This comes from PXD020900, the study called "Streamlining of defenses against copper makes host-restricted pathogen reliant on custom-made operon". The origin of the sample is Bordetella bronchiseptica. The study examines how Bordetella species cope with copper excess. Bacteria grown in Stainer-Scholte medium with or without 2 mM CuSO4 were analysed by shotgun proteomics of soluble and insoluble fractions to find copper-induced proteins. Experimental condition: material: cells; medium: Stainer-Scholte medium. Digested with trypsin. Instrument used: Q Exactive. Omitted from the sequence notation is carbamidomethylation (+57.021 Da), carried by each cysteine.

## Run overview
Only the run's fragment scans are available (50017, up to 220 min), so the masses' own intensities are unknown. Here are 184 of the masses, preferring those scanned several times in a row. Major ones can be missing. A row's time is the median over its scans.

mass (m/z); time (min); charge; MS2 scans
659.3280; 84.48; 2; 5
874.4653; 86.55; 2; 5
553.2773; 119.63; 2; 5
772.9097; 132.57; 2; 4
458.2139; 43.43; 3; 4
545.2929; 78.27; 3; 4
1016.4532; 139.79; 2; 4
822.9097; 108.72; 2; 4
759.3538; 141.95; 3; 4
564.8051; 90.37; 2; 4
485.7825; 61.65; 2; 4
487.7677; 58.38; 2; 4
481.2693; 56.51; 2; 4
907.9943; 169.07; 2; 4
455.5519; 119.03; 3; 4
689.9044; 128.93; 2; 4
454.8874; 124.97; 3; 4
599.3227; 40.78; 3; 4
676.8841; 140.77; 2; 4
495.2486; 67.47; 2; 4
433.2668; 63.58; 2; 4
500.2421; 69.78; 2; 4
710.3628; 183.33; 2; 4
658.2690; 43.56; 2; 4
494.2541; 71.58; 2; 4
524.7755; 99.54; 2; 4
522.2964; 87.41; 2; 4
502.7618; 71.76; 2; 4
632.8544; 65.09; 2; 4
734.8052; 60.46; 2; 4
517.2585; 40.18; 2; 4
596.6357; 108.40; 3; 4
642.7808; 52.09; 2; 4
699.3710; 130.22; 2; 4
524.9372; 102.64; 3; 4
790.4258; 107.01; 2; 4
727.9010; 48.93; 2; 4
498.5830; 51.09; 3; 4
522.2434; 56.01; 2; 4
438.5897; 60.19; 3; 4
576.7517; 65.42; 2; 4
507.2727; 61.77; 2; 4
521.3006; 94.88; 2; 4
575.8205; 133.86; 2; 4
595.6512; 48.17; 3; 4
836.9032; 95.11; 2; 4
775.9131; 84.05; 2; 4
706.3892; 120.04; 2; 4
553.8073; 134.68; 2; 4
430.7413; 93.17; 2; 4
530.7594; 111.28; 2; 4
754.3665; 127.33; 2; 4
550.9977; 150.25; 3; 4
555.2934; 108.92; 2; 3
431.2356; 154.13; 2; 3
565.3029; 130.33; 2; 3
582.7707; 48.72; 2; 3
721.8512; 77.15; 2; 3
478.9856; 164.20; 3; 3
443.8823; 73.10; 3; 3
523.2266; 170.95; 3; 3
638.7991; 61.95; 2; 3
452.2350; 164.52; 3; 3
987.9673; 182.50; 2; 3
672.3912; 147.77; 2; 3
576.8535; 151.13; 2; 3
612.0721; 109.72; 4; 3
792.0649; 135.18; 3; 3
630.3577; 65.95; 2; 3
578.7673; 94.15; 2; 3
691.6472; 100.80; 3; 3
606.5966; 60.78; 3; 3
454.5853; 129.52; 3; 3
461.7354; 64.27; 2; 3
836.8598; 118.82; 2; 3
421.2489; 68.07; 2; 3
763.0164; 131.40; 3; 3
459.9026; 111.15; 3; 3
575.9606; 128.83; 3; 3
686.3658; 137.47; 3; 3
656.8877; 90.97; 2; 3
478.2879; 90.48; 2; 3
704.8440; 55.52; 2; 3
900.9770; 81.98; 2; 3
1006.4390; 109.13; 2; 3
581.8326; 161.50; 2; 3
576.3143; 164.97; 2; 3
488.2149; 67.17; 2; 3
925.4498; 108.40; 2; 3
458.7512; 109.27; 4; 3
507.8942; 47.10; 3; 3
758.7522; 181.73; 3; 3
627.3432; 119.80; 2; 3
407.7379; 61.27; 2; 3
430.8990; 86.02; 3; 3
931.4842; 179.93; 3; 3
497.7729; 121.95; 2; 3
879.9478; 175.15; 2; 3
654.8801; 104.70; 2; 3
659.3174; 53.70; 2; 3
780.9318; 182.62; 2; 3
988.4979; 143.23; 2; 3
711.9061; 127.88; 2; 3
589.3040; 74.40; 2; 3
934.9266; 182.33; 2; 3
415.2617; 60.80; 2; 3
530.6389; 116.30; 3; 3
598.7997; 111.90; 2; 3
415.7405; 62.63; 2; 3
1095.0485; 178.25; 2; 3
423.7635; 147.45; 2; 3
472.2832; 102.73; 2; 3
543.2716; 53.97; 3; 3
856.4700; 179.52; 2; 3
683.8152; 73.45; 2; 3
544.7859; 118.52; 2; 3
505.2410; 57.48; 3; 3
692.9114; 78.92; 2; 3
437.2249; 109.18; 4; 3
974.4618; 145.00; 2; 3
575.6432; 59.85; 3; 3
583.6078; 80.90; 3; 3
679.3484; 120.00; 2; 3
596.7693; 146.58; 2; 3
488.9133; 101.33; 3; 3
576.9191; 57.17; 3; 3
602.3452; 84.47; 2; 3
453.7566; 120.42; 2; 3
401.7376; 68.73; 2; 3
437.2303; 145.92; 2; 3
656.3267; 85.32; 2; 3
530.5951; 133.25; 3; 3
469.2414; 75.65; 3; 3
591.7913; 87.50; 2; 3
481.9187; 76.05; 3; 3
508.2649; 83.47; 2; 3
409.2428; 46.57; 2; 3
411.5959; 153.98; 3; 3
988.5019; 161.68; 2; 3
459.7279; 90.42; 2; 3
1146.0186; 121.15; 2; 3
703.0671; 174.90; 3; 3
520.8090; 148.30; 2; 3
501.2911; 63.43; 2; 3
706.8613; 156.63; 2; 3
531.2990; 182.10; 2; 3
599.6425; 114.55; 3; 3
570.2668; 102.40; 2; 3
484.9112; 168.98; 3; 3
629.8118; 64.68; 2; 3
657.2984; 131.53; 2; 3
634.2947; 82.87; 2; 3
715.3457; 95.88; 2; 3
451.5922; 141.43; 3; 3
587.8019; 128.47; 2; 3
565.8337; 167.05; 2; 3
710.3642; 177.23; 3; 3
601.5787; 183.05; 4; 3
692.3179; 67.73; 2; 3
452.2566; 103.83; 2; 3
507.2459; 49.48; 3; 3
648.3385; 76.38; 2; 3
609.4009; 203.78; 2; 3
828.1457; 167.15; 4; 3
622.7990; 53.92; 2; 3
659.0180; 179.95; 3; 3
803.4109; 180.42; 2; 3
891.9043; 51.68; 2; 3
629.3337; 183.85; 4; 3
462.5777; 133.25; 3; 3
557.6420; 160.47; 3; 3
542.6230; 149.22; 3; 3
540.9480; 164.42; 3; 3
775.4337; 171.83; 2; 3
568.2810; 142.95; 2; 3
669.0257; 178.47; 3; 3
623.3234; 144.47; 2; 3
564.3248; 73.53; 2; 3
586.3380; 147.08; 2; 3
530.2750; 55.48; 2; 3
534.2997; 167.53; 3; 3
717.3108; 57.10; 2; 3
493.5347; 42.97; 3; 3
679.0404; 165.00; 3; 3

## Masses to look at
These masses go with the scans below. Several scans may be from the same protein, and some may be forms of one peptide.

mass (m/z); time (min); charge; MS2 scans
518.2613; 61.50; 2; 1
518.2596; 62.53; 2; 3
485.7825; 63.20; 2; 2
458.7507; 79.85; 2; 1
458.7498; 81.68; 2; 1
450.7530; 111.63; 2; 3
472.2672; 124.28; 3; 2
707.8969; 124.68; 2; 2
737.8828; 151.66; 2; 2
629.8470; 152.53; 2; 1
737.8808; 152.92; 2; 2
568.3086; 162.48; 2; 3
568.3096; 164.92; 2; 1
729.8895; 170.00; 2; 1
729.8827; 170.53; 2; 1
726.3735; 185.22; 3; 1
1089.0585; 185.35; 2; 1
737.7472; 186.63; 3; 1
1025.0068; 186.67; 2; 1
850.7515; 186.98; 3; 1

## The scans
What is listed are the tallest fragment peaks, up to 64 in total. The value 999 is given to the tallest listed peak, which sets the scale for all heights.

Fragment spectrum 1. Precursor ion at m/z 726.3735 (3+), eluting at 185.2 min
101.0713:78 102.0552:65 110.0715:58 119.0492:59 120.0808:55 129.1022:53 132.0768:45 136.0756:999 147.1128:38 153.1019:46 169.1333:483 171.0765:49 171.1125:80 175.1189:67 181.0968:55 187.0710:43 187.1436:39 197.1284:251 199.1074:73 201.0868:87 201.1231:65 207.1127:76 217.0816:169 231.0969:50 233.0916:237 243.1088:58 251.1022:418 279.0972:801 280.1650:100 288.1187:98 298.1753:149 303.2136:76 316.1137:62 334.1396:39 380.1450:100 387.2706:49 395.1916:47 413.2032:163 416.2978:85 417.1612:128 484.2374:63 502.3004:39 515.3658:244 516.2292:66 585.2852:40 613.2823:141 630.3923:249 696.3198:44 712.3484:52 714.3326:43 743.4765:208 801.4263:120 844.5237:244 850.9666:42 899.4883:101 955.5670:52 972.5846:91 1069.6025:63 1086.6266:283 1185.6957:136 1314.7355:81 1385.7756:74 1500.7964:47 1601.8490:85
Call: YDTPVTDAEVNQTLDVLRK, probability 99%
Protein: Trigger factor (tig, Q7WK84)
Ions assigned: 101.0713 imm Q, 102.0552 imm E, 129.1022 y1-H2O, 136.0756 imm Y, 147.1128 y1, 169.1333 int(PV-CO), 171.1125 int(TP-CO), 181.0968 int(TP-H2O), 187.0710 int(DA), 197.1284 int(PV), 199.1074 int(TP), 201.0868 int(AE), 201.1231 int(VT), 217.0816 int(DT), 243.1088 int(NQ), 251.1022 a2, 279.0972 b2, 280.1650 int(TPV-H2O), 288.1187 int(TDA), 298.1753 int(TPV), 303.2136 y2, 316.1137 int(DAE), 380.1450 b3, 413.2032 int(DTPV), 416.2978 y3, 417.1612 int(TDAE), 484.2374 int(PVTDA), 515.3658 y4, 613.2823 int(PVTDAE), 630.3923 y5, 743.4765 y6, 801.4263 y14²⁺, 844.5237 y7, 850.9666 y15²⁺, 899.4883 y16²⁺, 972.5846 y8, 1069.6025 y9-NH3, 1086.6266 y9, 1185.6957 y10, 1314.7355 y11, 1385.7756 y12, 1500.7964 y13, 1601.8490 y14

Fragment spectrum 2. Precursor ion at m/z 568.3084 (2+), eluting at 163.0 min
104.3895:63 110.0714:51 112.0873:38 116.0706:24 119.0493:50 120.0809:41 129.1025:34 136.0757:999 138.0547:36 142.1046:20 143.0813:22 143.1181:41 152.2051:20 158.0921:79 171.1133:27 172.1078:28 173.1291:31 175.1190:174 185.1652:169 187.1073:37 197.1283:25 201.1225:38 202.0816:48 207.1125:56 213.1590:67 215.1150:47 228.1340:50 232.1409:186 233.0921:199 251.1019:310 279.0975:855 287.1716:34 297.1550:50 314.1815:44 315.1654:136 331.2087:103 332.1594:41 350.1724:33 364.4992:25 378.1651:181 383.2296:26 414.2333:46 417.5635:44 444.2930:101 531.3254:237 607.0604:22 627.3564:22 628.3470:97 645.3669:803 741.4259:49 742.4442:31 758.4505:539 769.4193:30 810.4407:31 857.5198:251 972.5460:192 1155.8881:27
Call: YDVINSLVGR, probability 99%
Protein: Trigger factor (tig, Q7WK84)
Ions assigned: 112.0873 imm R-NH3, 136.0757 imm Y, 158.0921 y1-NH3, 173.1291 int(SL-CO), 175.1190 y1, 185.1652 int(VI-CO), 201.1225 int(SL), 202.0816 int(NS), 213.1590 int(VI), 215.1150 y2-NH3, 228.1340 int(IN), 232.1409 y2, 251.1019 a2, 279.0975 b2, 297.1550 int(INS-H2O), 314.1815 y3-NH3, 315.1654 int(INS), 331.2087 y3, 350.1724 a3, 378.1651 b3, 414.2333 int(VINS), 444.2930 y4, 531.3254 y5, 627.3564 y6-H2O, 628.3470 y6-NH3, 645.3669 y6, 741.4259 y7-NH3, 758.4505 y7, 857.5198 y8, 972.5460 y9

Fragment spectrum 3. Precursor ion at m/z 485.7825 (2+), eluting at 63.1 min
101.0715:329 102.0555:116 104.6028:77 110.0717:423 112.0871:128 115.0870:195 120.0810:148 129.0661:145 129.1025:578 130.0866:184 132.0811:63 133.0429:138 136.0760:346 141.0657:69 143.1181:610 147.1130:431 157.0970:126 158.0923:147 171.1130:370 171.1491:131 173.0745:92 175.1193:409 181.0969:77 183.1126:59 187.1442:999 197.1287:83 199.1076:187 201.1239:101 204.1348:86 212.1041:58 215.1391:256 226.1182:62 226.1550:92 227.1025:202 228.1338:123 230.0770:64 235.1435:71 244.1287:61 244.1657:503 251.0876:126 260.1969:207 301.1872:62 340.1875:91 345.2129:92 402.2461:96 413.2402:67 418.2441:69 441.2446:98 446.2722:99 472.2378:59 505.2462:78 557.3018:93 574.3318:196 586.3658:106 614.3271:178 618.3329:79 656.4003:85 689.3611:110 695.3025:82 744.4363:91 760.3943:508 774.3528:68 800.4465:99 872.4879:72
Call: VAGSPTLTPK, probability 99%
Protein: Trigger factor (tig, Q7WK84)
Ions assigned: 129.1025 y1-H2O, 130.0866 y1-NH3, 143.1181 a2, 147.1130 y1, 171.1130 b2, 226.1550 y2-H2O, 228.1338 b3, 244.1657 y2, 345.2129 y3, 413.2402 int(PTLT), 656.4003 y6, 800.4465 y8

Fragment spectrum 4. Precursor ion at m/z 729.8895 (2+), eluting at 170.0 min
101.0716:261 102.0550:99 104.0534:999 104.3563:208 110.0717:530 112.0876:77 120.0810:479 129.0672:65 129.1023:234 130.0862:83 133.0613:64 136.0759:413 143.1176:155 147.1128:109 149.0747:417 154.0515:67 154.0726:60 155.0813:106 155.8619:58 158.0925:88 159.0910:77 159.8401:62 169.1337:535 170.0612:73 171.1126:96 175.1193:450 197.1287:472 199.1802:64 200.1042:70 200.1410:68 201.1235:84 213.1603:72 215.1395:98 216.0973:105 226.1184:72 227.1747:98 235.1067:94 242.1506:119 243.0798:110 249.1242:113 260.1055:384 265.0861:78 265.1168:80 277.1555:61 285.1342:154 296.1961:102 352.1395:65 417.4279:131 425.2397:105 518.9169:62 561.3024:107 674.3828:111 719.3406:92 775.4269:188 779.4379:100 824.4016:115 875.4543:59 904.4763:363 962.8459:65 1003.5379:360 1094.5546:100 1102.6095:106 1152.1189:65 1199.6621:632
Call: MQPVVETLSGLER, probability 90%
Protein: Trigger factor (tig, Q7WK84)
Ions assigned: 101.0716 imm Q, 102.0550 imm E, 104.0534 imm M, 112.0876 imm R-NH3, 158.0925 y1-NH3, 175.1193 y1, 243.0798 b2-NH3, 260.1055 b2, 296.1961 int(PVV), 425.2397 int(PVVE), 561.3024 y5, 674.3828 y6, 775.4269 y7, 904.4763 y8, 1003.5379 y9, 1102.6095 y10, 1199.6621 y11

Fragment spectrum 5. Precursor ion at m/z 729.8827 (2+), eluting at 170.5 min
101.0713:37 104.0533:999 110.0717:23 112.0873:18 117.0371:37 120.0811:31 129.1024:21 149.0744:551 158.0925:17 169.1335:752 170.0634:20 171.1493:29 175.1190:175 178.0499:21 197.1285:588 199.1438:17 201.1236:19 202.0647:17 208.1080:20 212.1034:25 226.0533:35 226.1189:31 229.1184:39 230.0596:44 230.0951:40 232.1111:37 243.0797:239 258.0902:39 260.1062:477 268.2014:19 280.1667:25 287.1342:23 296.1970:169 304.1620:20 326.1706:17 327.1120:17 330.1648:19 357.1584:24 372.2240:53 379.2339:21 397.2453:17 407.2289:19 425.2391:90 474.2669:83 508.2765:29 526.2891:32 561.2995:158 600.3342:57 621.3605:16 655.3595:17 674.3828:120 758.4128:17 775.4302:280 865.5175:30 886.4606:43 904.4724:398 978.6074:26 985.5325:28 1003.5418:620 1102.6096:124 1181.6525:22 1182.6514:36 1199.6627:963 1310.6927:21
The same precursor as scan 4. The peaks in common include scan 4's y1, y5, y6, y7, y8, y9, y10 and y11.
Call: MQPVVETLSGLER, probability 99%
Protein: Trigger factor (tig, Q7WK84)
Ions assigned: 101.0713 imm Q, 104.0533 imm M, 112.0873 imm R-NH3, 158.0925 y1-NH3, 169.1335 int(PV-CO), 171.1493 int(VV-CO), 175.1190 y1, 197.1285 int(PV), 199.1438 int(VV), 201.1236 int(LS), 226.1189 int(QP), 229.1184 int(VE), 232.1111 a2, 243.0797 b2-NH3, 260.1062 b2, 287.1342 y2-NH3, 296.1970 int(PVV), 304.1620 y2, 330.1648 int(VET), 357.1584 b3, 425.2391 int(PVVE), 474.2669 y4, 526.2891 int(PVVET), 561.2995 y5, 600.3342 y11²⁺, 655.3595 y12-H2O²⁺, 674.3828 y6, 775.4302 y7, 886.4606 y8-H2O, 904.4724 y8, 985.5325 y9-H2O, 1003.5418 y9, 1102.6096 y10, 1181.6525 y11-H2O, 1199.6627 y11, 1310.6927 y12-NH3

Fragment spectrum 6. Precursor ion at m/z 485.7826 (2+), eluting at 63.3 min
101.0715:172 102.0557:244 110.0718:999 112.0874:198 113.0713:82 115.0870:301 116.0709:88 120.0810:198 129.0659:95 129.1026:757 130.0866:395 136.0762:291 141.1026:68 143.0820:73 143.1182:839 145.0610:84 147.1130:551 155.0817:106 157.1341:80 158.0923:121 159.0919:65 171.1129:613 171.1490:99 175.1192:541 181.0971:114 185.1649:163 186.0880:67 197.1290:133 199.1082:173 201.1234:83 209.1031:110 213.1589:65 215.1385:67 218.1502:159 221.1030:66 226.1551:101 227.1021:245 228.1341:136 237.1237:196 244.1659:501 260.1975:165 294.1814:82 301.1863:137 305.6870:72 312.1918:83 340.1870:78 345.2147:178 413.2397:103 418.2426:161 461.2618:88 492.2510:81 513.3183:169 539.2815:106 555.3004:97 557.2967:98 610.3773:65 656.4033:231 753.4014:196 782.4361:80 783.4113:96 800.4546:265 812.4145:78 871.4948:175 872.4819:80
Same precursor as scan 3 and at about the same time. The peaks in common include that scan's b2, b3, y1, y2, y3, y6 and y8.
Call: VAGSPTLTPK, probability 99%
Protein: Trigger factor (tig, Q7WK84)
Ions assigned: 129.1026 y1-H2O, 130.0866 y1-NH3, 143.1182 a2, 147.1130 y1, 171.1129 b2, 226.1551 y2-H2O, 228.1341 b3, 244.1659 y2, 294.1814 int(PTL-H2O), 312.1918 int(PTL), 345.2147 y3, 413.2397 int(PTLT), 656.4033 y6, 782.4361 y8-H2O, 800.4546 y8, 871.4948 y9

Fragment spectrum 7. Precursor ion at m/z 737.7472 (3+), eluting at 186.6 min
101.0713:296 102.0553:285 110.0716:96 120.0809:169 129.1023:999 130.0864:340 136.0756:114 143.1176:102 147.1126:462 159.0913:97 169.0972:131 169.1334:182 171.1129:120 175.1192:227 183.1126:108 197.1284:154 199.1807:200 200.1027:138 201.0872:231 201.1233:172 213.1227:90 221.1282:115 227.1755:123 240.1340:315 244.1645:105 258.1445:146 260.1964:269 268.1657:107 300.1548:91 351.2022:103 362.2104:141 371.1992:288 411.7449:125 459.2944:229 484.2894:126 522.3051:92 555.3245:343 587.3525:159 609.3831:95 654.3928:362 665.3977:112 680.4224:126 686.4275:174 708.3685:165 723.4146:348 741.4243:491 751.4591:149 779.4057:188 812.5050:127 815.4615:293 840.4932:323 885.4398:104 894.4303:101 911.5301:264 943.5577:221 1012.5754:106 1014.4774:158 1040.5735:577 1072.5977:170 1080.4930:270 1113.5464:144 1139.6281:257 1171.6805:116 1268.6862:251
Call: RVDLAVSVAEVEKEVQAQLK, probability 99%
Protein: Trigger factor (tig, Q7WK84)
Ions assigned: 101.0713 imm Q, 102.0553 imm E, 120.0809 b2-NH3²⁺, 129.1023 y1-H2O, 130.0864 y1-NH3, 143.1176 int(AV-CO), 147.1126 y1, 171.1129 int(AV), 200.1027 int(QA), 201.0872 int(AE), 240.1340 int(EK-H2O), 258.1445 int(EK), 260.1964 y2, 300.1548 int(DLA), 362.2104 b7-H2O²⁺, 371.1992 b3, 411.7449 b8-H2O²⁺, 459.2944 y4, 484.2894 b4, 555.3245 b5, 587.3525 y5, 654.3928 b6, 723.4146 b7-H2O, 741.4243 b7, 815.4615 y7, 840.4932 b8, 911.5301 b9, 943.5577 y8, 1012.5754 a10, 1040.5735 b10, 1072.5977 y9, 1268.6862 b12

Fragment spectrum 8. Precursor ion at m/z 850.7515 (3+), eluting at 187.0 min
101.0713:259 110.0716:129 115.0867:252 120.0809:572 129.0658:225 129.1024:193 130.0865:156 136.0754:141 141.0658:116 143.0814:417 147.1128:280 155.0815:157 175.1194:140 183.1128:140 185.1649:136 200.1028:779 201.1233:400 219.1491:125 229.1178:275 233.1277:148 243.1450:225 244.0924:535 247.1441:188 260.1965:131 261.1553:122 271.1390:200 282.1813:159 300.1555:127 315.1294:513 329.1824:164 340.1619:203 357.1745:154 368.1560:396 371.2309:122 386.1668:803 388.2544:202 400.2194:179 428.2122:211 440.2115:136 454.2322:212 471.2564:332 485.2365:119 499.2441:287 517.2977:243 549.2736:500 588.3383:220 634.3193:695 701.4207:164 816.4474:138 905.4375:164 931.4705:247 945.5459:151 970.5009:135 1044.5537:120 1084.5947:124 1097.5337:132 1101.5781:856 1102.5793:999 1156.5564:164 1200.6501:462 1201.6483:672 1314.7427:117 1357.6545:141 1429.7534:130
Call: ASQDGDRVVLDFAGTIDGVPFEGGK, probability 60% / none of these, probability 40%
Protein: Trigger factor (tig, Q7WK84), if the peptide is right
Ions assigned: 101.0713 imm Q, 120.0809 imm F, 129.1024 y1-H2O, 130.0865 y1-NH3, 141.0658 b2-H2O, 147.1128 y1, 243.1450 y3-H2O, 261.1553 y3, 634.3193 y6, 905.4375 y9, 1156.5564 b11
Probable co-eluting peptide: AAGADIVGLDDLAEQIK, 2+, precursor 849.95. Ions: 143.0814 b2, 200.1028 b3, 260.1965 y2, 271.1390 b4, 386.1668 b5, 388.2544 y3, 517.2977 y4, 588.3383 y5, 701.4207 y6, 816.4474 y7, 931.4705 y8, 1044.5537 y9, 1101.5781 y10, 1200.6501 y11

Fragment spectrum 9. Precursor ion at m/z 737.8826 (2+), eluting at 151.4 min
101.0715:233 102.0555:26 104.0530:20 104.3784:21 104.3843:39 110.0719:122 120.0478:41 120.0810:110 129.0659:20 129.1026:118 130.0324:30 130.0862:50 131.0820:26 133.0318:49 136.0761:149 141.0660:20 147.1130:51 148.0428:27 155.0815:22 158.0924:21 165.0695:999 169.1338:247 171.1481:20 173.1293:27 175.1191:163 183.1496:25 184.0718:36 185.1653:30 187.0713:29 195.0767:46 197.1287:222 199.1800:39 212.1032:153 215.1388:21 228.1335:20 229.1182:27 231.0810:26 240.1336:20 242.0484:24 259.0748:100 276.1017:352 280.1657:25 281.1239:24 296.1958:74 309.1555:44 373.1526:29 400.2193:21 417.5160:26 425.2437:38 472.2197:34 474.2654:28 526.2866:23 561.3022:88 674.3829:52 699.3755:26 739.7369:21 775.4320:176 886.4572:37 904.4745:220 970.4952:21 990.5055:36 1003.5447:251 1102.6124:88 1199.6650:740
Compared with scan 4, the neutral mass is about 15.99 Da heavier. The peaks in common include that scan's y1, y5, y6, y7, y8, y9, y10 and y11.
Call: M[Oxidation]QPVVETLSGLER, probability 99%
Protein: Trigger factor (tig, Q7WK84)
Ions assigned: 101.0715 imm Q, 102.0555 imm E, 104.0530 imm M, 120.0478 a1, 158.0924 y1-NH3, 169.1338 int(PV-CO), 175.1191 y1, 197.1287 int(PV), 212.1032 b2-CH4SO, 215.1388 int(TL), 229.1182 int(VE), 259.0748 b2-NH3, 276.1017 b2, 296.1958 int(PVV), 309.1555 b3-CH4SO, 373.1526 b3, 400.2193 y3-NH3, 472.2197 b4, 474.2654 y4, 526.2866 int(PVVET), 561.3022 y5, 674.3829 y6, 775.4320 y7, 886.4572 y8-H2O, 904.4745 y8, 1003.5447 y9, 1102.6124 y10, 1199.6650 y11

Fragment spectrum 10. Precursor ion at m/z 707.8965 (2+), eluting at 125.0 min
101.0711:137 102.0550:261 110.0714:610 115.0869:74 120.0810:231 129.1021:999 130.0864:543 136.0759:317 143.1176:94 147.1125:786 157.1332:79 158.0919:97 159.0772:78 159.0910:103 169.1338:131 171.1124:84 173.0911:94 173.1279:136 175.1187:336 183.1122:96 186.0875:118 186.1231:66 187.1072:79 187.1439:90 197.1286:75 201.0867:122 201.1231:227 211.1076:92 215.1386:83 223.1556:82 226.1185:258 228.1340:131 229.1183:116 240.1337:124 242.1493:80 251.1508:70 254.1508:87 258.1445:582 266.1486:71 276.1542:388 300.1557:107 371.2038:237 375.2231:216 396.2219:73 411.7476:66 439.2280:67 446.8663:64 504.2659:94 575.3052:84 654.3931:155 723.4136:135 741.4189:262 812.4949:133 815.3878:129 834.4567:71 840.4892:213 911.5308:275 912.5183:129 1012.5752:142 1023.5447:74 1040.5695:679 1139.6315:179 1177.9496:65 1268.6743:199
Compared with scan 7, this peptide measures about 796.44 Da lighter. Recurring here: that scan's b3, b6, b7, b8, b9, b10, b12 and y1. Moved by the same mass: scan 7's y9 to 276.1542 (y2 here).
Call: RVDLAVSVAEVEK, probability 99%
Protein: Trigger factor (tig, Q7WK84)
Ions assigned: 102.0550 imm E, 129.1021 y1-H2O, 130.0864 y1-NH3, 143.1176 int(AV-CO), 147.1125 y1, 171.1124 int(AV), 173.0911 int(AE-CO), 187.1072 int(VS), 201.0867 int(AE), 201.1231 int(DL-CO), 229.1183 int(DL), 258.1445 y2-H2O, 276.1542 y2, 300.1557 int(DLA), 371.2038 b3, 375.2231 y3, 411.7476 b8-H2O²⁺, 504.2659 y4, 575.3052 y5, 654.3931 b6, 723.4136 b7-H2O, 741.4189 b7, 812.4949 a8, 840.4892 b8, 911.5308 b9, 1012.5752 a10, 1023.5447 b10-NH3, 1040.5695 b10, 1139.6315 b11, 1268.6743 b12

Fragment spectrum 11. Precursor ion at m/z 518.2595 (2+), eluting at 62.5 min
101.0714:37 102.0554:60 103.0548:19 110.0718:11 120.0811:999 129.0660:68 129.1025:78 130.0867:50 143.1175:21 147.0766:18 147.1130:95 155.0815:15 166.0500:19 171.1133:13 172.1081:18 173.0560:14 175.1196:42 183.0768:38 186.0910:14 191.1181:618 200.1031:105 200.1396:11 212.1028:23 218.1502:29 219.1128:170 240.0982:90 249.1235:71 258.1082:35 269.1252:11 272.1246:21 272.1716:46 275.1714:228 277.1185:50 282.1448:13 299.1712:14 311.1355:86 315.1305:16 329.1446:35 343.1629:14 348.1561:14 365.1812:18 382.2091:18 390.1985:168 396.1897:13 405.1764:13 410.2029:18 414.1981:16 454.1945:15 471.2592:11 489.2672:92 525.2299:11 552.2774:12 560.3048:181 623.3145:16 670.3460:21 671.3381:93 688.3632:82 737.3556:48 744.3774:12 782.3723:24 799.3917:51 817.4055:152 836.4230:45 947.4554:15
Call: AFEQAVDGAK, probability 99%
Protein: Trigger factor (tig, Q7WK84)
Ions assigned: 101.0714 imm Q, 102.0554 imm E, 120.0811 imm F, 129.0660 int(GA), 129.1025 y1-H2O, 130.0867 y1-NH3, 143.1175 int(AV-CO), 147.1130 y1, 171.1133 int(AV), 172.1081 int(QA-CO), 173.0560 int(DG), 191.1181 a2, 200.1031 int(QA), 200.1396 y2-H2O, 218.1502 y2, 219.1128 b2, 240.0982 int(EQ-H2O), 249.1235 int(FE-CO), 258.1082 int(EQ), 272.1246 int(VDG), 275.1714 y3, 277.1185 int(FE), 299.1712 int(QAV), 311.1355 int(EQA-H2O), 329.1446 int(EQA), 343.1629 int(AVDG), 348.1561 b3, 390.1985 y4, 405.1764 int(FEQ), 414.1981 int(QAVD), 471.2592 y5-H2O, 489.2672 y5, 560.3048 y6, 670.3460 y7-H2O, 671.3381 y7-NH3, 688.3632 y7, 799.3917 y8-H2O, 817.4055 y8, 947.4554 y9-NH3

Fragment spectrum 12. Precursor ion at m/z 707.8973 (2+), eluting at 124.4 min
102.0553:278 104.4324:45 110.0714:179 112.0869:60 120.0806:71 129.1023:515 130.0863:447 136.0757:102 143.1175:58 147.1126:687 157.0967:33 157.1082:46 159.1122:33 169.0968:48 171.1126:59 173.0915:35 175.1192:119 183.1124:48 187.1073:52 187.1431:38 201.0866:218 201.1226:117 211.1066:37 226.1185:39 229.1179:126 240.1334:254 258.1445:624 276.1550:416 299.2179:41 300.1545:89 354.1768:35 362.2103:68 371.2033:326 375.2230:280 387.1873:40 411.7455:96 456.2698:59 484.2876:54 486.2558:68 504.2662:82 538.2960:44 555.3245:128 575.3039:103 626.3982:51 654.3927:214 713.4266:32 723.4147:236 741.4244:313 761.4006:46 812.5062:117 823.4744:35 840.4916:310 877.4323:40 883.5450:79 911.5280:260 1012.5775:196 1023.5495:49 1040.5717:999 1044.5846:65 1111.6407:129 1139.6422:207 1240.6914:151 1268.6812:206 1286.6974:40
Same precursor as scan 10. Shared peaks include scan 10's b10, b11, b12, y1, y2, y3, y4 and y5.
Call: RVDLAVSVAEVEK, probability 99%
Protein: Trigger factor (tig, Q7WK84)
Ions assigned: 102.0553 imm E, 112.0869 imm R-NH3, 129.1023 y1-H2O, 130.0863 y1-NH3, 143.1175 int(AV-CO), 147.1126 y1, 159.1122 int(VS-CO), 169.0968 int(VS-H2O), 171.1126 int(AV), 173.0915 int(AE-CO), 187.1073 int(VS), 201.0866 int(AE), 201.1226 int(DL-CO), 229.1179 int(DL), 258.1445 y2-H2O, 276.1550 y2, 300.1545 int(DLA), 354.1768 b3-NH3, 362.2103 b7-H2O²⁺, 371.2033 b3, 375.2230 y3, 387.1873 int(SVAE), 411.7455 b8-H2O²⁺, 456.2698 b9²⁺, 484.2876 b4, 486.2558 y4-H2O, 504.2662 y4, 538.2960 b5-NH3, 555.3245 b5, 575.3039 y5, 626.3982 a6, 654.3927 b6, 713.4266 a7, 723.4147 b7-H2O, 741.4244 b7, 761.4006 y7, 840.4916 b8, 911.5280 b9, 1012.5775 a10, 1023.5495 b10-NH3, 1040.5717 b10, 1044.5846 y10, 1111.6407 a11, 1139.6422 b11, 1240.6914 a12, 1268.6812 b12

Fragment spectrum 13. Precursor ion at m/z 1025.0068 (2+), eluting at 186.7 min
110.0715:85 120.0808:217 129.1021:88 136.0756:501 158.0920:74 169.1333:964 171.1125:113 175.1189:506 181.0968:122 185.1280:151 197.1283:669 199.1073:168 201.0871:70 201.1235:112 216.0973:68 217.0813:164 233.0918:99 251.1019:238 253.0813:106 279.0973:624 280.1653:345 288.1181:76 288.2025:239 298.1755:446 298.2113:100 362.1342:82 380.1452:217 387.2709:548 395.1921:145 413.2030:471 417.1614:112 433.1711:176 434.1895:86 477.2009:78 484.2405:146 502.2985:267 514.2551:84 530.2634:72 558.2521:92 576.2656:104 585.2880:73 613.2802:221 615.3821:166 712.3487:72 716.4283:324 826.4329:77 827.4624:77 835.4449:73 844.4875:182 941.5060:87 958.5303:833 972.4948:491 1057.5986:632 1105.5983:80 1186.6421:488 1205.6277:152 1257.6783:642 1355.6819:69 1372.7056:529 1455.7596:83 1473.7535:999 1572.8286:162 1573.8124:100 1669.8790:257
Relative to scan 1, this peptide measures about 128.10 Da lighter. Shared peaks include that scan's b2 and b3. Shifted by that mass: scan 1's y2 to 175.1189 (y1 here), y3 to 288.2025 (y2 here), y4 to 387.2709 (y3 here), y5 to 502.2985 (y4 here), y6 to 615.3821 (y5 here).
Call: YDTPVTDAEVNQTLDVLR, probability 99%
Protein: Trigger factor (tig, Q7WK84)
Ions assigned: 136.0756 imm Y, 158.0920 y1-NH3, 169.1333 int(PV-CO), 171.1125 int(TP-CO), 175.1189 y1, 181.0968 int(TP-H2O), 197.1283 int(PV), 199.1073 int(TP), 201.0871 int(AE), 201.1235 int(VT), 217.0813 int(DT), 251.1019 a2, 279.0973 b2, 280.1653 int(TPV-H2O), 288.1181 int(TDA), 288.2025 y2, 298.1755 int(TPV), 362.1342 b3-H2O, 380.1452 b3, 387.2709 y3, 413.2030 int(DTPV), 417.1614 int(TDAE), 477.2009 b4, 484.2405 int(PVTDA), 502.2985 y4, 558.2521 b5-H2O, 576.2656 b5, 613.2802 int(PVTDAE), 615.3821 y5, 716.4283 y6, 826.4329 y15-H2O²⁺, 827.4624 y7-NH3, 835.4449 y15²⁺, 844.4875 y7, 941.5060 y8-NH3, 958.5303 y8, 1057.5986 y9, 1186.6421 y10, 1257.6783 y11, 1355.6819 y12-NH3, 1372.7056 y12, 1473.7535 y13, 1572.8286 y14, 1669.8790 y15

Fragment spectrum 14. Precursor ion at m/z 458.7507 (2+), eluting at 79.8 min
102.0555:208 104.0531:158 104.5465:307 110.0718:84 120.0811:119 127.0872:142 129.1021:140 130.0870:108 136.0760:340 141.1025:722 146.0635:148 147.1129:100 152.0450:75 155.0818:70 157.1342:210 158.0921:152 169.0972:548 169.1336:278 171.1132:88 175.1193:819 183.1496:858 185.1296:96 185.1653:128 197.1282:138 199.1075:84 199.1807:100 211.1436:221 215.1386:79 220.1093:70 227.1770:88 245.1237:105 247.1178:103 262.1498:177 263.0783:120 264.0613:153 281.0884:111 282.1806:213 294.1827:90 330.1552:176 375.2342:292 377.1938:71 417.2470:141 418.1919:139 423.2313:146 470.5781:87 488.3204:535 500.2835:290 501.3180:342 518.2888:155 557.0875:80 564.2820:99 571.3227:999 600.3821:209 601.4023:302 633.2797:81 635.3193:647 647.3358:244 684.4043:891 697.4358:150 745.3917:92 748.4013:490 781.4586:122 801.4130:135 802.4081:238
Call: APLAM[Oxidation]LER, probability 99%
Protein: Trigger factor (tig, Q7WK84)
Ions assigned: 102.0555 imm E, 104.0531 imm M, 141.1025 a2, 158.0921 y1-NH3, 169.0972 b2, 175.1193 y1, 282.1806 b3, 417.2470 y3, 423.2313 y7²⁺, 500.2835 y4-CH4SO, 564.2820 y4, 571.3227 y5-CH4SO, 635.3193 y5, 684.4043 y6-CH4SO, 748.4013 y6, 781.4586 y7-CH4SO

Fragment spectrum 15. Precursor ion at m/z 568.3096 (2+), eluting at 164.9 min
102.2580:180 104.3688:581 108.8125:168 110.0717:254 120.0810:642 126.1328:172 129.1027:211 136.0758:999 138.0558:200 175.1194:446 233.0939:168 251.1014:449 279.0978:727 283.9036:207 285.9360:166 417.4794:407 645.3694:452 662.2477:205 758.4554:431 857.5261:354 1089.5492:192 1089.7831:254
Same precursor as scan 2, but 2 min later. The peaks in common include scan 2's b2, y1, y6, y7 and y8.
Call: YDVINSLVGR, probability 90%
Protein: Trigger factor (tig, Q7WK84)
Ions assigned: 136.0758 imm Y, 175.1194 y1, 251.1014 a2, 279.0978 b2, 645.3694 y6, 758.4554 y7, 857.5261 y8

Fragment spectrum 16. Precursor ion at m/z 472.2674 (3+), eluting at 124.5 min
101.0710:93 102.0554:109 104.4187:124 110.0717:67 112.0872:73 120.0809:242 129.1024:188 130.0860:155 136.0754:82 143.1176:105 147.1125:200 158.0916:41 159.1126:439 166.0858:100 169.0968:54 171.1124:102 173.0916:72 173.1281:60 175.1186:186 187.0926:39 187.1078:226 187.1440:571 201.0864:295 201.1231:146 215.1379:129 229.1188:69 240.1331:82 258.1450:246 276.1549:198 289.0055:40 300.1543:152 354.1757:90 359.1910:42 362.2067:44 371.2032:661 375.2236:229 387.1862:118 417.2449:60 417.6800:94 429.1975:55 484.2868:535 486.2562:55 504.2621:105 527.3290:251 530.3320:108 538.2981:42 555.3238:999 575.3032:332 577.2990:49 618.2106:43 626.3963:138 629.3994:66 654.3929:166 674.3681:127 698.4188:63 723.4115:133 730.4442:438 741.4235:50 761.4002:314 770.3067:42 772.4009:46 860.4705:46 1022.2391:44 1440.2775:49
The same neutral mass as scan 12, in a different charge state and at about the same time. Shared peaks include scan 12's b6, b7, y1, y2, y3, y4, y5 and y7.
Call: RVDLAVSVAEVEK, probability 99%
Protein: Trigger factor (tig, Q7WK84)
Ions assigned: 102.0554 imm E, 112.0872 imm R-NH3, 120.0809 b2-NH3²⁺, 129.1024 y1-H2O, 130.0860 y1-NH3, 143.1176 int(AV-CO), 147.1125 y1, 159.1126 int(VS-CO), 169.0968 int(VS-H2O), 171.1124 int(AV), 173.0916 int(AE-CO), 187.1078 int(VS), 201.0864 int(AE), 201.1231 int(DL-CO), 229.1188 int(DL), 258.1450 y2-H2O, 276.1549 y2, 300.1543 int(DLA), 354.1757 b3-NH3, 362.2067 b7-H2O²⁺, 371.2032 b3, 375.2236 y3, 387.1862 int(SVAE), 429.1975 int(AEVE), 484.2868 b4, 486.2562 y4-H2O, 504.2621 y4, 527.3290 a5, 538.2981 b5-NH3, 555.3238 b5, 575.3032 y5, 626.3963 a6, 654.3929 b6, 674.3681 y6, 723.4115 b7-H2O, 741.4235 b7, 761.4002 y7, 860.4705 y8

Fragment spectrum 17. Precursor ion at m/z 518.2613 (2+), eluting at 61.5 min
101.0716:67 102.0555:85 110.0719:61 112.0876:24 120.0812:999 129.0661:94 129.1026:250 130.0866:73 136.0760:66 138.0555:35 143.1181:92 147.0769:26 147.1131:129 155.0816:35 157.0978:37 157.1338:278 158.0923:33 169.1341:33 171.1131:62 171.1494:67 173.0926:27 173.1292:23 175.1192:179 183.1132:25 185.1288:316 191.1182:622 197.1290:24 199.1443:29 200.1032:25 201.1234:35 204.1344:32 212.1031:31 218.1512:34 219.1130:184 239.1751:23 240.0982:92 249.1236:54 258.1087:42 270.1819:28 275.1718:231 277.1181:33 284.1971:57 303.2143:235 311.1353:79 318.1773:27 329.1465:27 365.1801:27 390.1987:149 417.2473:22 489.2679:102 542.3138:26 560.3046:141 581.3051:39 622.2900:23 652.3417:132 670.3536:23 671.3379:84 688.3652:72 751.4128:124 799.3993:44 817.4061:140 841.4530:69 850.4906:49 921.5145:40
Same precursor as scan 11. The peaks in common include scan 11's y1, y2, y3, y4, y5, y6, y7 and y8.
Call: AFEQAVDGAK, probability 99%
Protein: Trigger factor (tig, Q7WK84)
Ions assigned: 101.0716 imm Q, 102.0555 imm E, 120.0812 imm F, 129.0661 int(GA), 129.1026 y1-H2O, 130.0866 y1-NH3, 143.1181 int(AV-CO), 147.1131 y1, 171.1131 int(AV), 191.1182 a2, 200.1032 int(QA), 201.1234 y2-NH3, 218.1512 y2, 219.1130 b2, 240.0982 int(EQ-H2O), 249.1236 int(FE-CO), 258.1087 int(EQ), 275.1718 y3, 277.1181 int(FE), 311.1353 int(EQA-H2O), 329.1465 int(EQA), 390.1987 y4, 489.2679 y5, 560.3046 y6, 670.3536 y7-H2O, 671.3379 y7-NH3, 688.3652 y7, 799.3993 y8-H2O, 817.4061 y8
Probable co-eluting peptide: IAVVAYDKR, 2+, precursor 517.80. Ions: 175.1192 y1, 185.1288 b2, 284.1971 b3, 303.2143 y2, 581.3051 y4, 652.3417 y5, 751.4128 y6, 921.5145 y8

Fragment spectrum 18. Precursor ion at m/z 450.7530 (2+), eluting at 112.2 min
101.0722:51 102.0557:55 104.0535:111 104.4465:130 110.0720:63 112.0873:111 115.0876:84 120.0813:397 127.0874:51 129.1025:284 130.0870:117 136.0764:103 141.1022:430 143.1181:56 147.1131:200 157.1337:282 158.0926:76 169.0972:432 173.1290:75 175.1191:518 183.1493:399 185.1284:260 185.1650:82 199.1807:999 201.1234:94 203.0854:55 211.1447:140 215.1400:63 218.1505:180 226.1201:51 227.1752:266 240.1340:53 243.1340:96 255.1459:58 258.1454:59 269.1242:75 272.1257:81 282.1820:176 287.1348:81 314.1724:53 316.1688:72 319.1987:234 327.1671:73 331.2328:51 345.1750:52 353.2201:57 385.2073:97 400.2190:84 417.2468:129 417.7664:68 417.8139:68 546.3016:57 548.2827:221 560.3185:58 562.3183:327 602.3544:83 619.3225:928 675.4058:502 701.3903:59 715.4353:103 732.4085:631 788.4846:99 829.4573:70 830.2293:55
Compared with scan 14, this peptide measures about 16.00 Da lighter. Recurring here: that scan's b2, b3, y1 and y3. Shifted by that mass: that scan's y4 to 548.2827, y5 to 619.3225, y6 to 732.4085.
Call: APLAMLER, probability 99%
Protein: Trigger factor (tig, Q7WK84)
Ions assigned: 102.0557 imm E, 104.0535 imm M, 112.0873 imm R-NH3, 141.1022 a2, 158.0926 y1-NH3, 169.0972 b2, 175.1191 y1, 282.1820 b3, 287.1348 y2-NH3, 316.1688 int(LAM), 353.2201 b4, 400.2190 y3-NH3, 417.2468 y3, 548.2827 y4, 619.3225 y5, 732.4085 y6, 829.4573 y7
Probable co-eluting peptide: LLLGSVTAK, 2+, precursor 451.29. Ions: 147.1131 y1, 218.1505 y2, 227.1752 b2, 319.1987 y3, 562.3183 y6, 675.4058 y7, 788.4846 y8

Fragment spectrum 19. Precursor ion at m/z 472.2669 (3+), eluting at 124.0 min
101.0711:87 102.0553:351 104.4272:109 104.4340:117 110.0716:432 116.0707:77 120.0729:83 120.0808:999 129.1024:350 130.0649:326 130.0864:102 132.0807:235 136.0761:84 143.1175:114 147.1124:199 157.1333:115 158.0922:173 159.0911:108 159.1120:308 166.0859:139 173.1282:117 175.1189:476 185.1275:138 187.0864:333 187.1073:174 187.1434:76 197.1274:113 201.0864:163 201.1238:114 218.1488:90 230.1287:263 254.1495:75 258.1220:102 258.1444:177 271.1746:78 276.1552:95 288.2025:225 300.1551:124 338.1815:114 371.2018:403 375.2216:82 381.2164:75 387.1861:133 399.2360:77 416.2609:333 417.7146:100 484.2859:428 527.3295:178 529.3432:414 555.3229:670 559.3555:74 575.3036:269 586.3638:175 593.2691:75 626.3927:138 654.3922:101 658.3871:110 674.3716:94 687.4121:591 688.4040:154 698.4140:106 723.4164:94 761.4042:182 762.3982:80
Same neutral mass as scan 10, in a different charge state. Recurring here: that scan's b3, b6, y1, y2, y3 and y5.
Call: RVDLAVSVAEVEK, probability 99%
Protein: Trigger factor (tig, Q7WK84)
Ions assigned: 102.0553 imm E, 120.0808 b2-NH3²⁺, 129.1024 y1-H2O, 130.0864 y1-NH3, 147.1124 y1, 258.1444 y2-H2O, 276.1552 y2, 300.1551 int(DLA), 371.2018 b3, 375.2216 y3, 387.1861 int(SVAE), 484.2859 b4, 527.3295 a5, 555.3229 b5, 575.3036 y5, 626.3927 a6, 654.3922 b6, 674.3716 y6, 723.4164 b7-H2O, 761.4042 y7

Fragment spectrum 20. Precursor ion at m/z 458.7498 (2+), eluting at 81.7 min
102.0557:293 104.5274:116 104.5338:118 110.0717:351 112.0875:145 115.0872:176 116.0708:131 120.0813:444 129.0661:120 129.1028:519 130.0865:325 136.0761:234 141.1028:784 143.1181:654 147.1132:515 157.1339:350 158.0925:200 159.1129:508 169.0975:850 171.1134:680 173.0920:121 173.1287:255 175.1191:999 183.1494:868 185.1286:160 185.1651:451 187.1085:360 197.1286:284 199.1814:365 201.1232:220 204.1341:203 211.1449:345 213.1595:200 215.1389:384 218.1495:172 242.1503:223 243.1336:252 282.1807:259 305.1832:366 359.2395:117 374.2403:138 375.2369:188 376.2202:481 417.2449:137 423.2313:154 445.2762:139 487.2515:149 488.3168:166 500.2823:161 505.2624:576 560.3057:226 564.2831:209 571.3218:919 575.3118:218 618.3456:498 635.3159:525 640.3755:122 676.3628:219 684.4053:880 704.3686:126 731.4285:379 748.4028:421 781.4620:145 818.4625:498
The same precursor as scan 14, but 2 min later. The peaks in common include scan 14's b2, b3, y1, y3, y4, y5, y6 and y7²⁺.
Call: APLAM[Oxidation]LER, probability 99%
Protein: Trigger factor (tig, Q7WK84)
Ions assigned: 102.0557 imm E, 112.0875 imm R-NH3, 141.1028 a2, 158.0925 y1-NH3, 169.0975 b2, 175.1191 y1, 282.1807 b3, 417.2449 y3, 423.2313 y7²⁺, 500.2823 y4-CH4SO, 564.2831 y4, 571.3218 y5-CH4SO, 635.3159 y5, 684.4053 y6-CH4SO, 748.4028 y6, 781.4620 y7-CH4SO
Probable co-eluting peptide: VSLIEASAK, 2+, precursor 459.27. Ions: 147.1132 y1, 187.1085 b2, 218.1495 y2, 305.1832 y3, 376.2202 y4, 505.2624 y5, 618.3456 y6, 731.4285 y7, 818.4625 y8

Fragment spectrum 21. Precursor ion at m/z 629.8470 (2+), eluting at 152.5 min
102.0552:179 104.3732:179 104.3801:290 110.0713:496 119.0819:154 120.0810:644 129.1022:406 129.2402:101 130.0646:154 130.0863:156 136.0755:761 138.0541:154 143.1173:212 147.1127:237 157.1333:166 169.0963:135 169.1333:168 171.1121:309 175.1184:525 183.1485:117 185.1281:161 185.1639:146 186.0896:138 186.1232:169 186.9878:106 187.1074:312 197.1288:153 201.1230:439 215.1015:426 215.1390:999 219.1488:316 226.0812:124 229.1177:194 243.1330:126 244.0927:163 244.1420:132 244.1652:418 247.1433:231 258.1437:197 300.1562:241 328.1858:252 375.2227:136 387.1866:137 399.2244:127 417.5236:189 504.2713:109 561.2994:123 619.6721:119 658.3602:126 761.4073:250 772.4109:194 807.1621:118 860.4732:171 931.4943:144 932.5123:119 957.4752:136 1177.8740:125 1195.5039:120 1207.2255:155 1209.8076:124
Compared with scan 10, the neutral mass is about 156.10 Da lighter. Shared peaks include that scan's y1, y3 and y4. Moved by the same mass: scan 10's b3 to 215.1015 (b2 here).
Call: VDLAVSVAEVEK, probability 99%
Protein: Trigger factor (tig, Q7WK84)
Ions assigned: 102.0552 imm E, 129.1022 y1-H2O, 130.0863 y1-NH3, 147.1127 y1, 187.1074 a2, 215.1015 b2, 258.1437 y2-H2O, 328.1858 b3, 375.2227 y3, 399.2244 b4, 504.2713 y4, 761.4073 y7, 860.4732 y8, 931.4943 y9

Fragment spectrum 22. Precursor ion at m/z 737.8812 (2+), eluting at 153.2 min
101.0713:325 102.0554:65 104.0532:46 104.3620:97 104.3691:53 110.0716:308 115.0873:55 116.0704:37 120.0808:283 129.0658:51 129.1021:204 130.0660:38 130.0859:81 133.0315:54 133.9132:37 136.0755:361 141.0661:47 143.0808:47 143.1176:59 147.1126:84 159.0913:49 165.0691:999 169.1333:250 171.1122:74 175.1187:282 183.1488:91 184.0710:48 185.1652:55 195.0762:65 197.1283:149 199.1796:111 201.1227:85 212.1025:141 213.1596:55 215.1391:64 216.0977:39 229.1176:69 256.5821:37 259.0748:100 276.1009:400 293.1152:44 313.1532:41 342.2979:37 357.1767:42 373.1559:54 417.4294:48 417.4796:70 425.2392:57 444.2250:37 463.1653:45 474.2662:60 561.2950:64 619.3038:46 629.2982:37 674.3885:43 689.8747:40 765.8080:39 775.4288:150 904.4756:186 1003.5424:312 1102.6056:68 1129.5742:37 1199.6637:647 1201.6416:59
The same precursor as scan 9, but 2 min later. Shared peaks include scan 9's y4, y5, y6, y7, y8, y9, y10 and y11.
Call: M[Oxidation]QPVVETLSGLER, probability 99%
Protein: Trigger factor (tig, Q7WK84)
Ions assigned: 101.0713 imm Q, 102.0554 imm E, 104.0532 imm M, 175.1187 y1, 212.1025 b2-CH4SO, 259.0748 b2-NH3, 276.1009 b2, 373.1559 b3, 425.2392 int(PVVE), 444.2250 y8-NH3²⁺, 474.2662 y4, 561.2950 y5, 674.3885 y6, 775.4288 y7, 904.4756 y8, 1003.5424 y9, 1102.6056 y10, 1199.6637 y11

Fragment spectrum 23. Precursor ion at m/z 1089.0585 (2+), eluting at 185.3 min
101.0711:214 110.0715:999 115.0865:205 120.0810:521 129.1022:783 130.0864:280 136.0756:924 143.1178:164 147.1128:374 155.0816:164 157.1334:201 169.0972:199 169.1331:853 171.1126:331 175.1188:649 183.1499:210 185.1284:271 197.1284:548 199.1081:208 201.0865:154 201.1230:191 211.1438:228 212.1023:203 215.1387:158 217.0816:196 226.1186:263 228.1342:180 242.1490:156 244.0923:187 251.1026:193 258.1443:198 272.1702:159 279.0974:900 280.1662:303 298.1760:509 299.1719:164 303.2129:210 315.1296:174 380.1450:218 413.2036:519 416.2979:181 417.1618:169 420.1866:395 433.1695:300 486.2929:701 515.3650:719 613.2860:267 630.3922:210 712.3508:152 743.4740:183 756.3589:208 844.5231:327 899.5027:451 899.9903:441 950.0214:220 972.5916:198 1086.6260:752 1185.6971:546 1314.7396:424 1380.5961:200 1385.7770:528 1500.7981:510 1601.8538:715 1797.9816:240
The same neutral mass as scan 1, at another charge and at about the same time. The peaks in common include that scan's y7, y8, y9, y10, y11, y12, y13 and y14.
Call: YDTPVTDAEVNQTLDVLRK, probability 99%
Protein: Trigger factor (tig, Q7WK84)
Ions assigned: 101.0711 imm Q, 129.1022 y1-H2O, 130.0864 y1-NH3, 136.0756 imm Y, 147.1128 y1, 169.1331 int(PV-CO), 171.1126 int(TP-CO), 197.1284 int(PV), 199.1081 int(TP), 201.0865 int(AE), 201.1230 int(VT), 215.1387 int(TL), 217.0816 int(DT), 251.1026 a2, 279.0974 b2, 280.1662 int(TPV-H2O), 298.1760 int(TPV), 303.2129 y2, 380.1450 b3, 413.2036 int(DTPV), 416.2979 y3, 417.1618 int(TDAE), 515.3650 y4, 613.2860 int(PVTDAE), 630.3922 y5, 743.4740 y6, 844.5231 y7, 950.0214 y17²⁺, 972.5916 y8, 1086.6260 y9, 1185.6971 y10, 1314.7396 y11, 1385.7770 y12, 1500.7981 y13, 1601.8538 y14, 1797.9816 y16

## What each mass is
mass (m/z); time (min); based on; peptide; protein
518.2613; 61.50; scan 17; AFEQAVDGAK; tig
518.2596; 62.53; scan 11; AFEQAVDGAK; tig
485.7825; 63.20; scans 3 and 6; VAGSPTLTPK; tig
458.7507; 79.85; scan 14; APLAM[Oxidation]LER; tig
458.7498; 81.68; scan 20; APLAM[Oxidation]LER; tig
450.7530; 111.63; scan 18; APLAMLER; tig
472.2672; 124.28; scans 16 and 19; RVDLAVSVAEVEK; tig
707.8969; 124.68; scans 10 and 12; RVDLAVSVAEVEK; tig
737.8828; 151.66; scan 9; M[Oxidation]QPVVETLSGLER; tig
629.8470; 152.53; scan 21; VDLAVSVAEVEK; tig
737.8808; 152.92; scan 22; M[Oxidation]QPVVETLSGLER; tig
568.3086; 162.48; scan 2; YDVINSLVGR; tig
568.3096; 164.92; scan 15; YDVINSLVGR; tig
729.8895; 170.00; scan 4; MQPVVETLSGLER; tig
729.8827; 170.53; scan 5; MQPVVETLSGLER; tig
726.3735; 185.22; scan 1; YDTPVTDAEVNQTLDVLRK; tig
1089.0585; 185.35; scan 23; YDTPVTDAEVNQTLDVLRK; tig
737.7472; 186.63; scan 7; RVDLAVSVAEVEKEVQAQLK; tig
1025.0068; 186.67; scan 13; YDTPVTDAEVNQTLDVLR; tig
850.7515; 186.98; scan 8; ASQDGDRVVLDFAGTIDGVPFEGGK (uncertain); tig, if the peptide is right

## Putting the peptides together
- Scans 1, 2, 3, 4, 5, 6, 7, 9, 10, 11, 12, 13, 14, 15, 16, 17, 18, 19, 20, 21, 22 and 23: 10 peptides of Trigger factor (tig, Q7WK84). These scans cover residues 1-33, 49-56, 64-83, 86-95 and 129-147 of its 436 residues. Scan 8 may belong here too.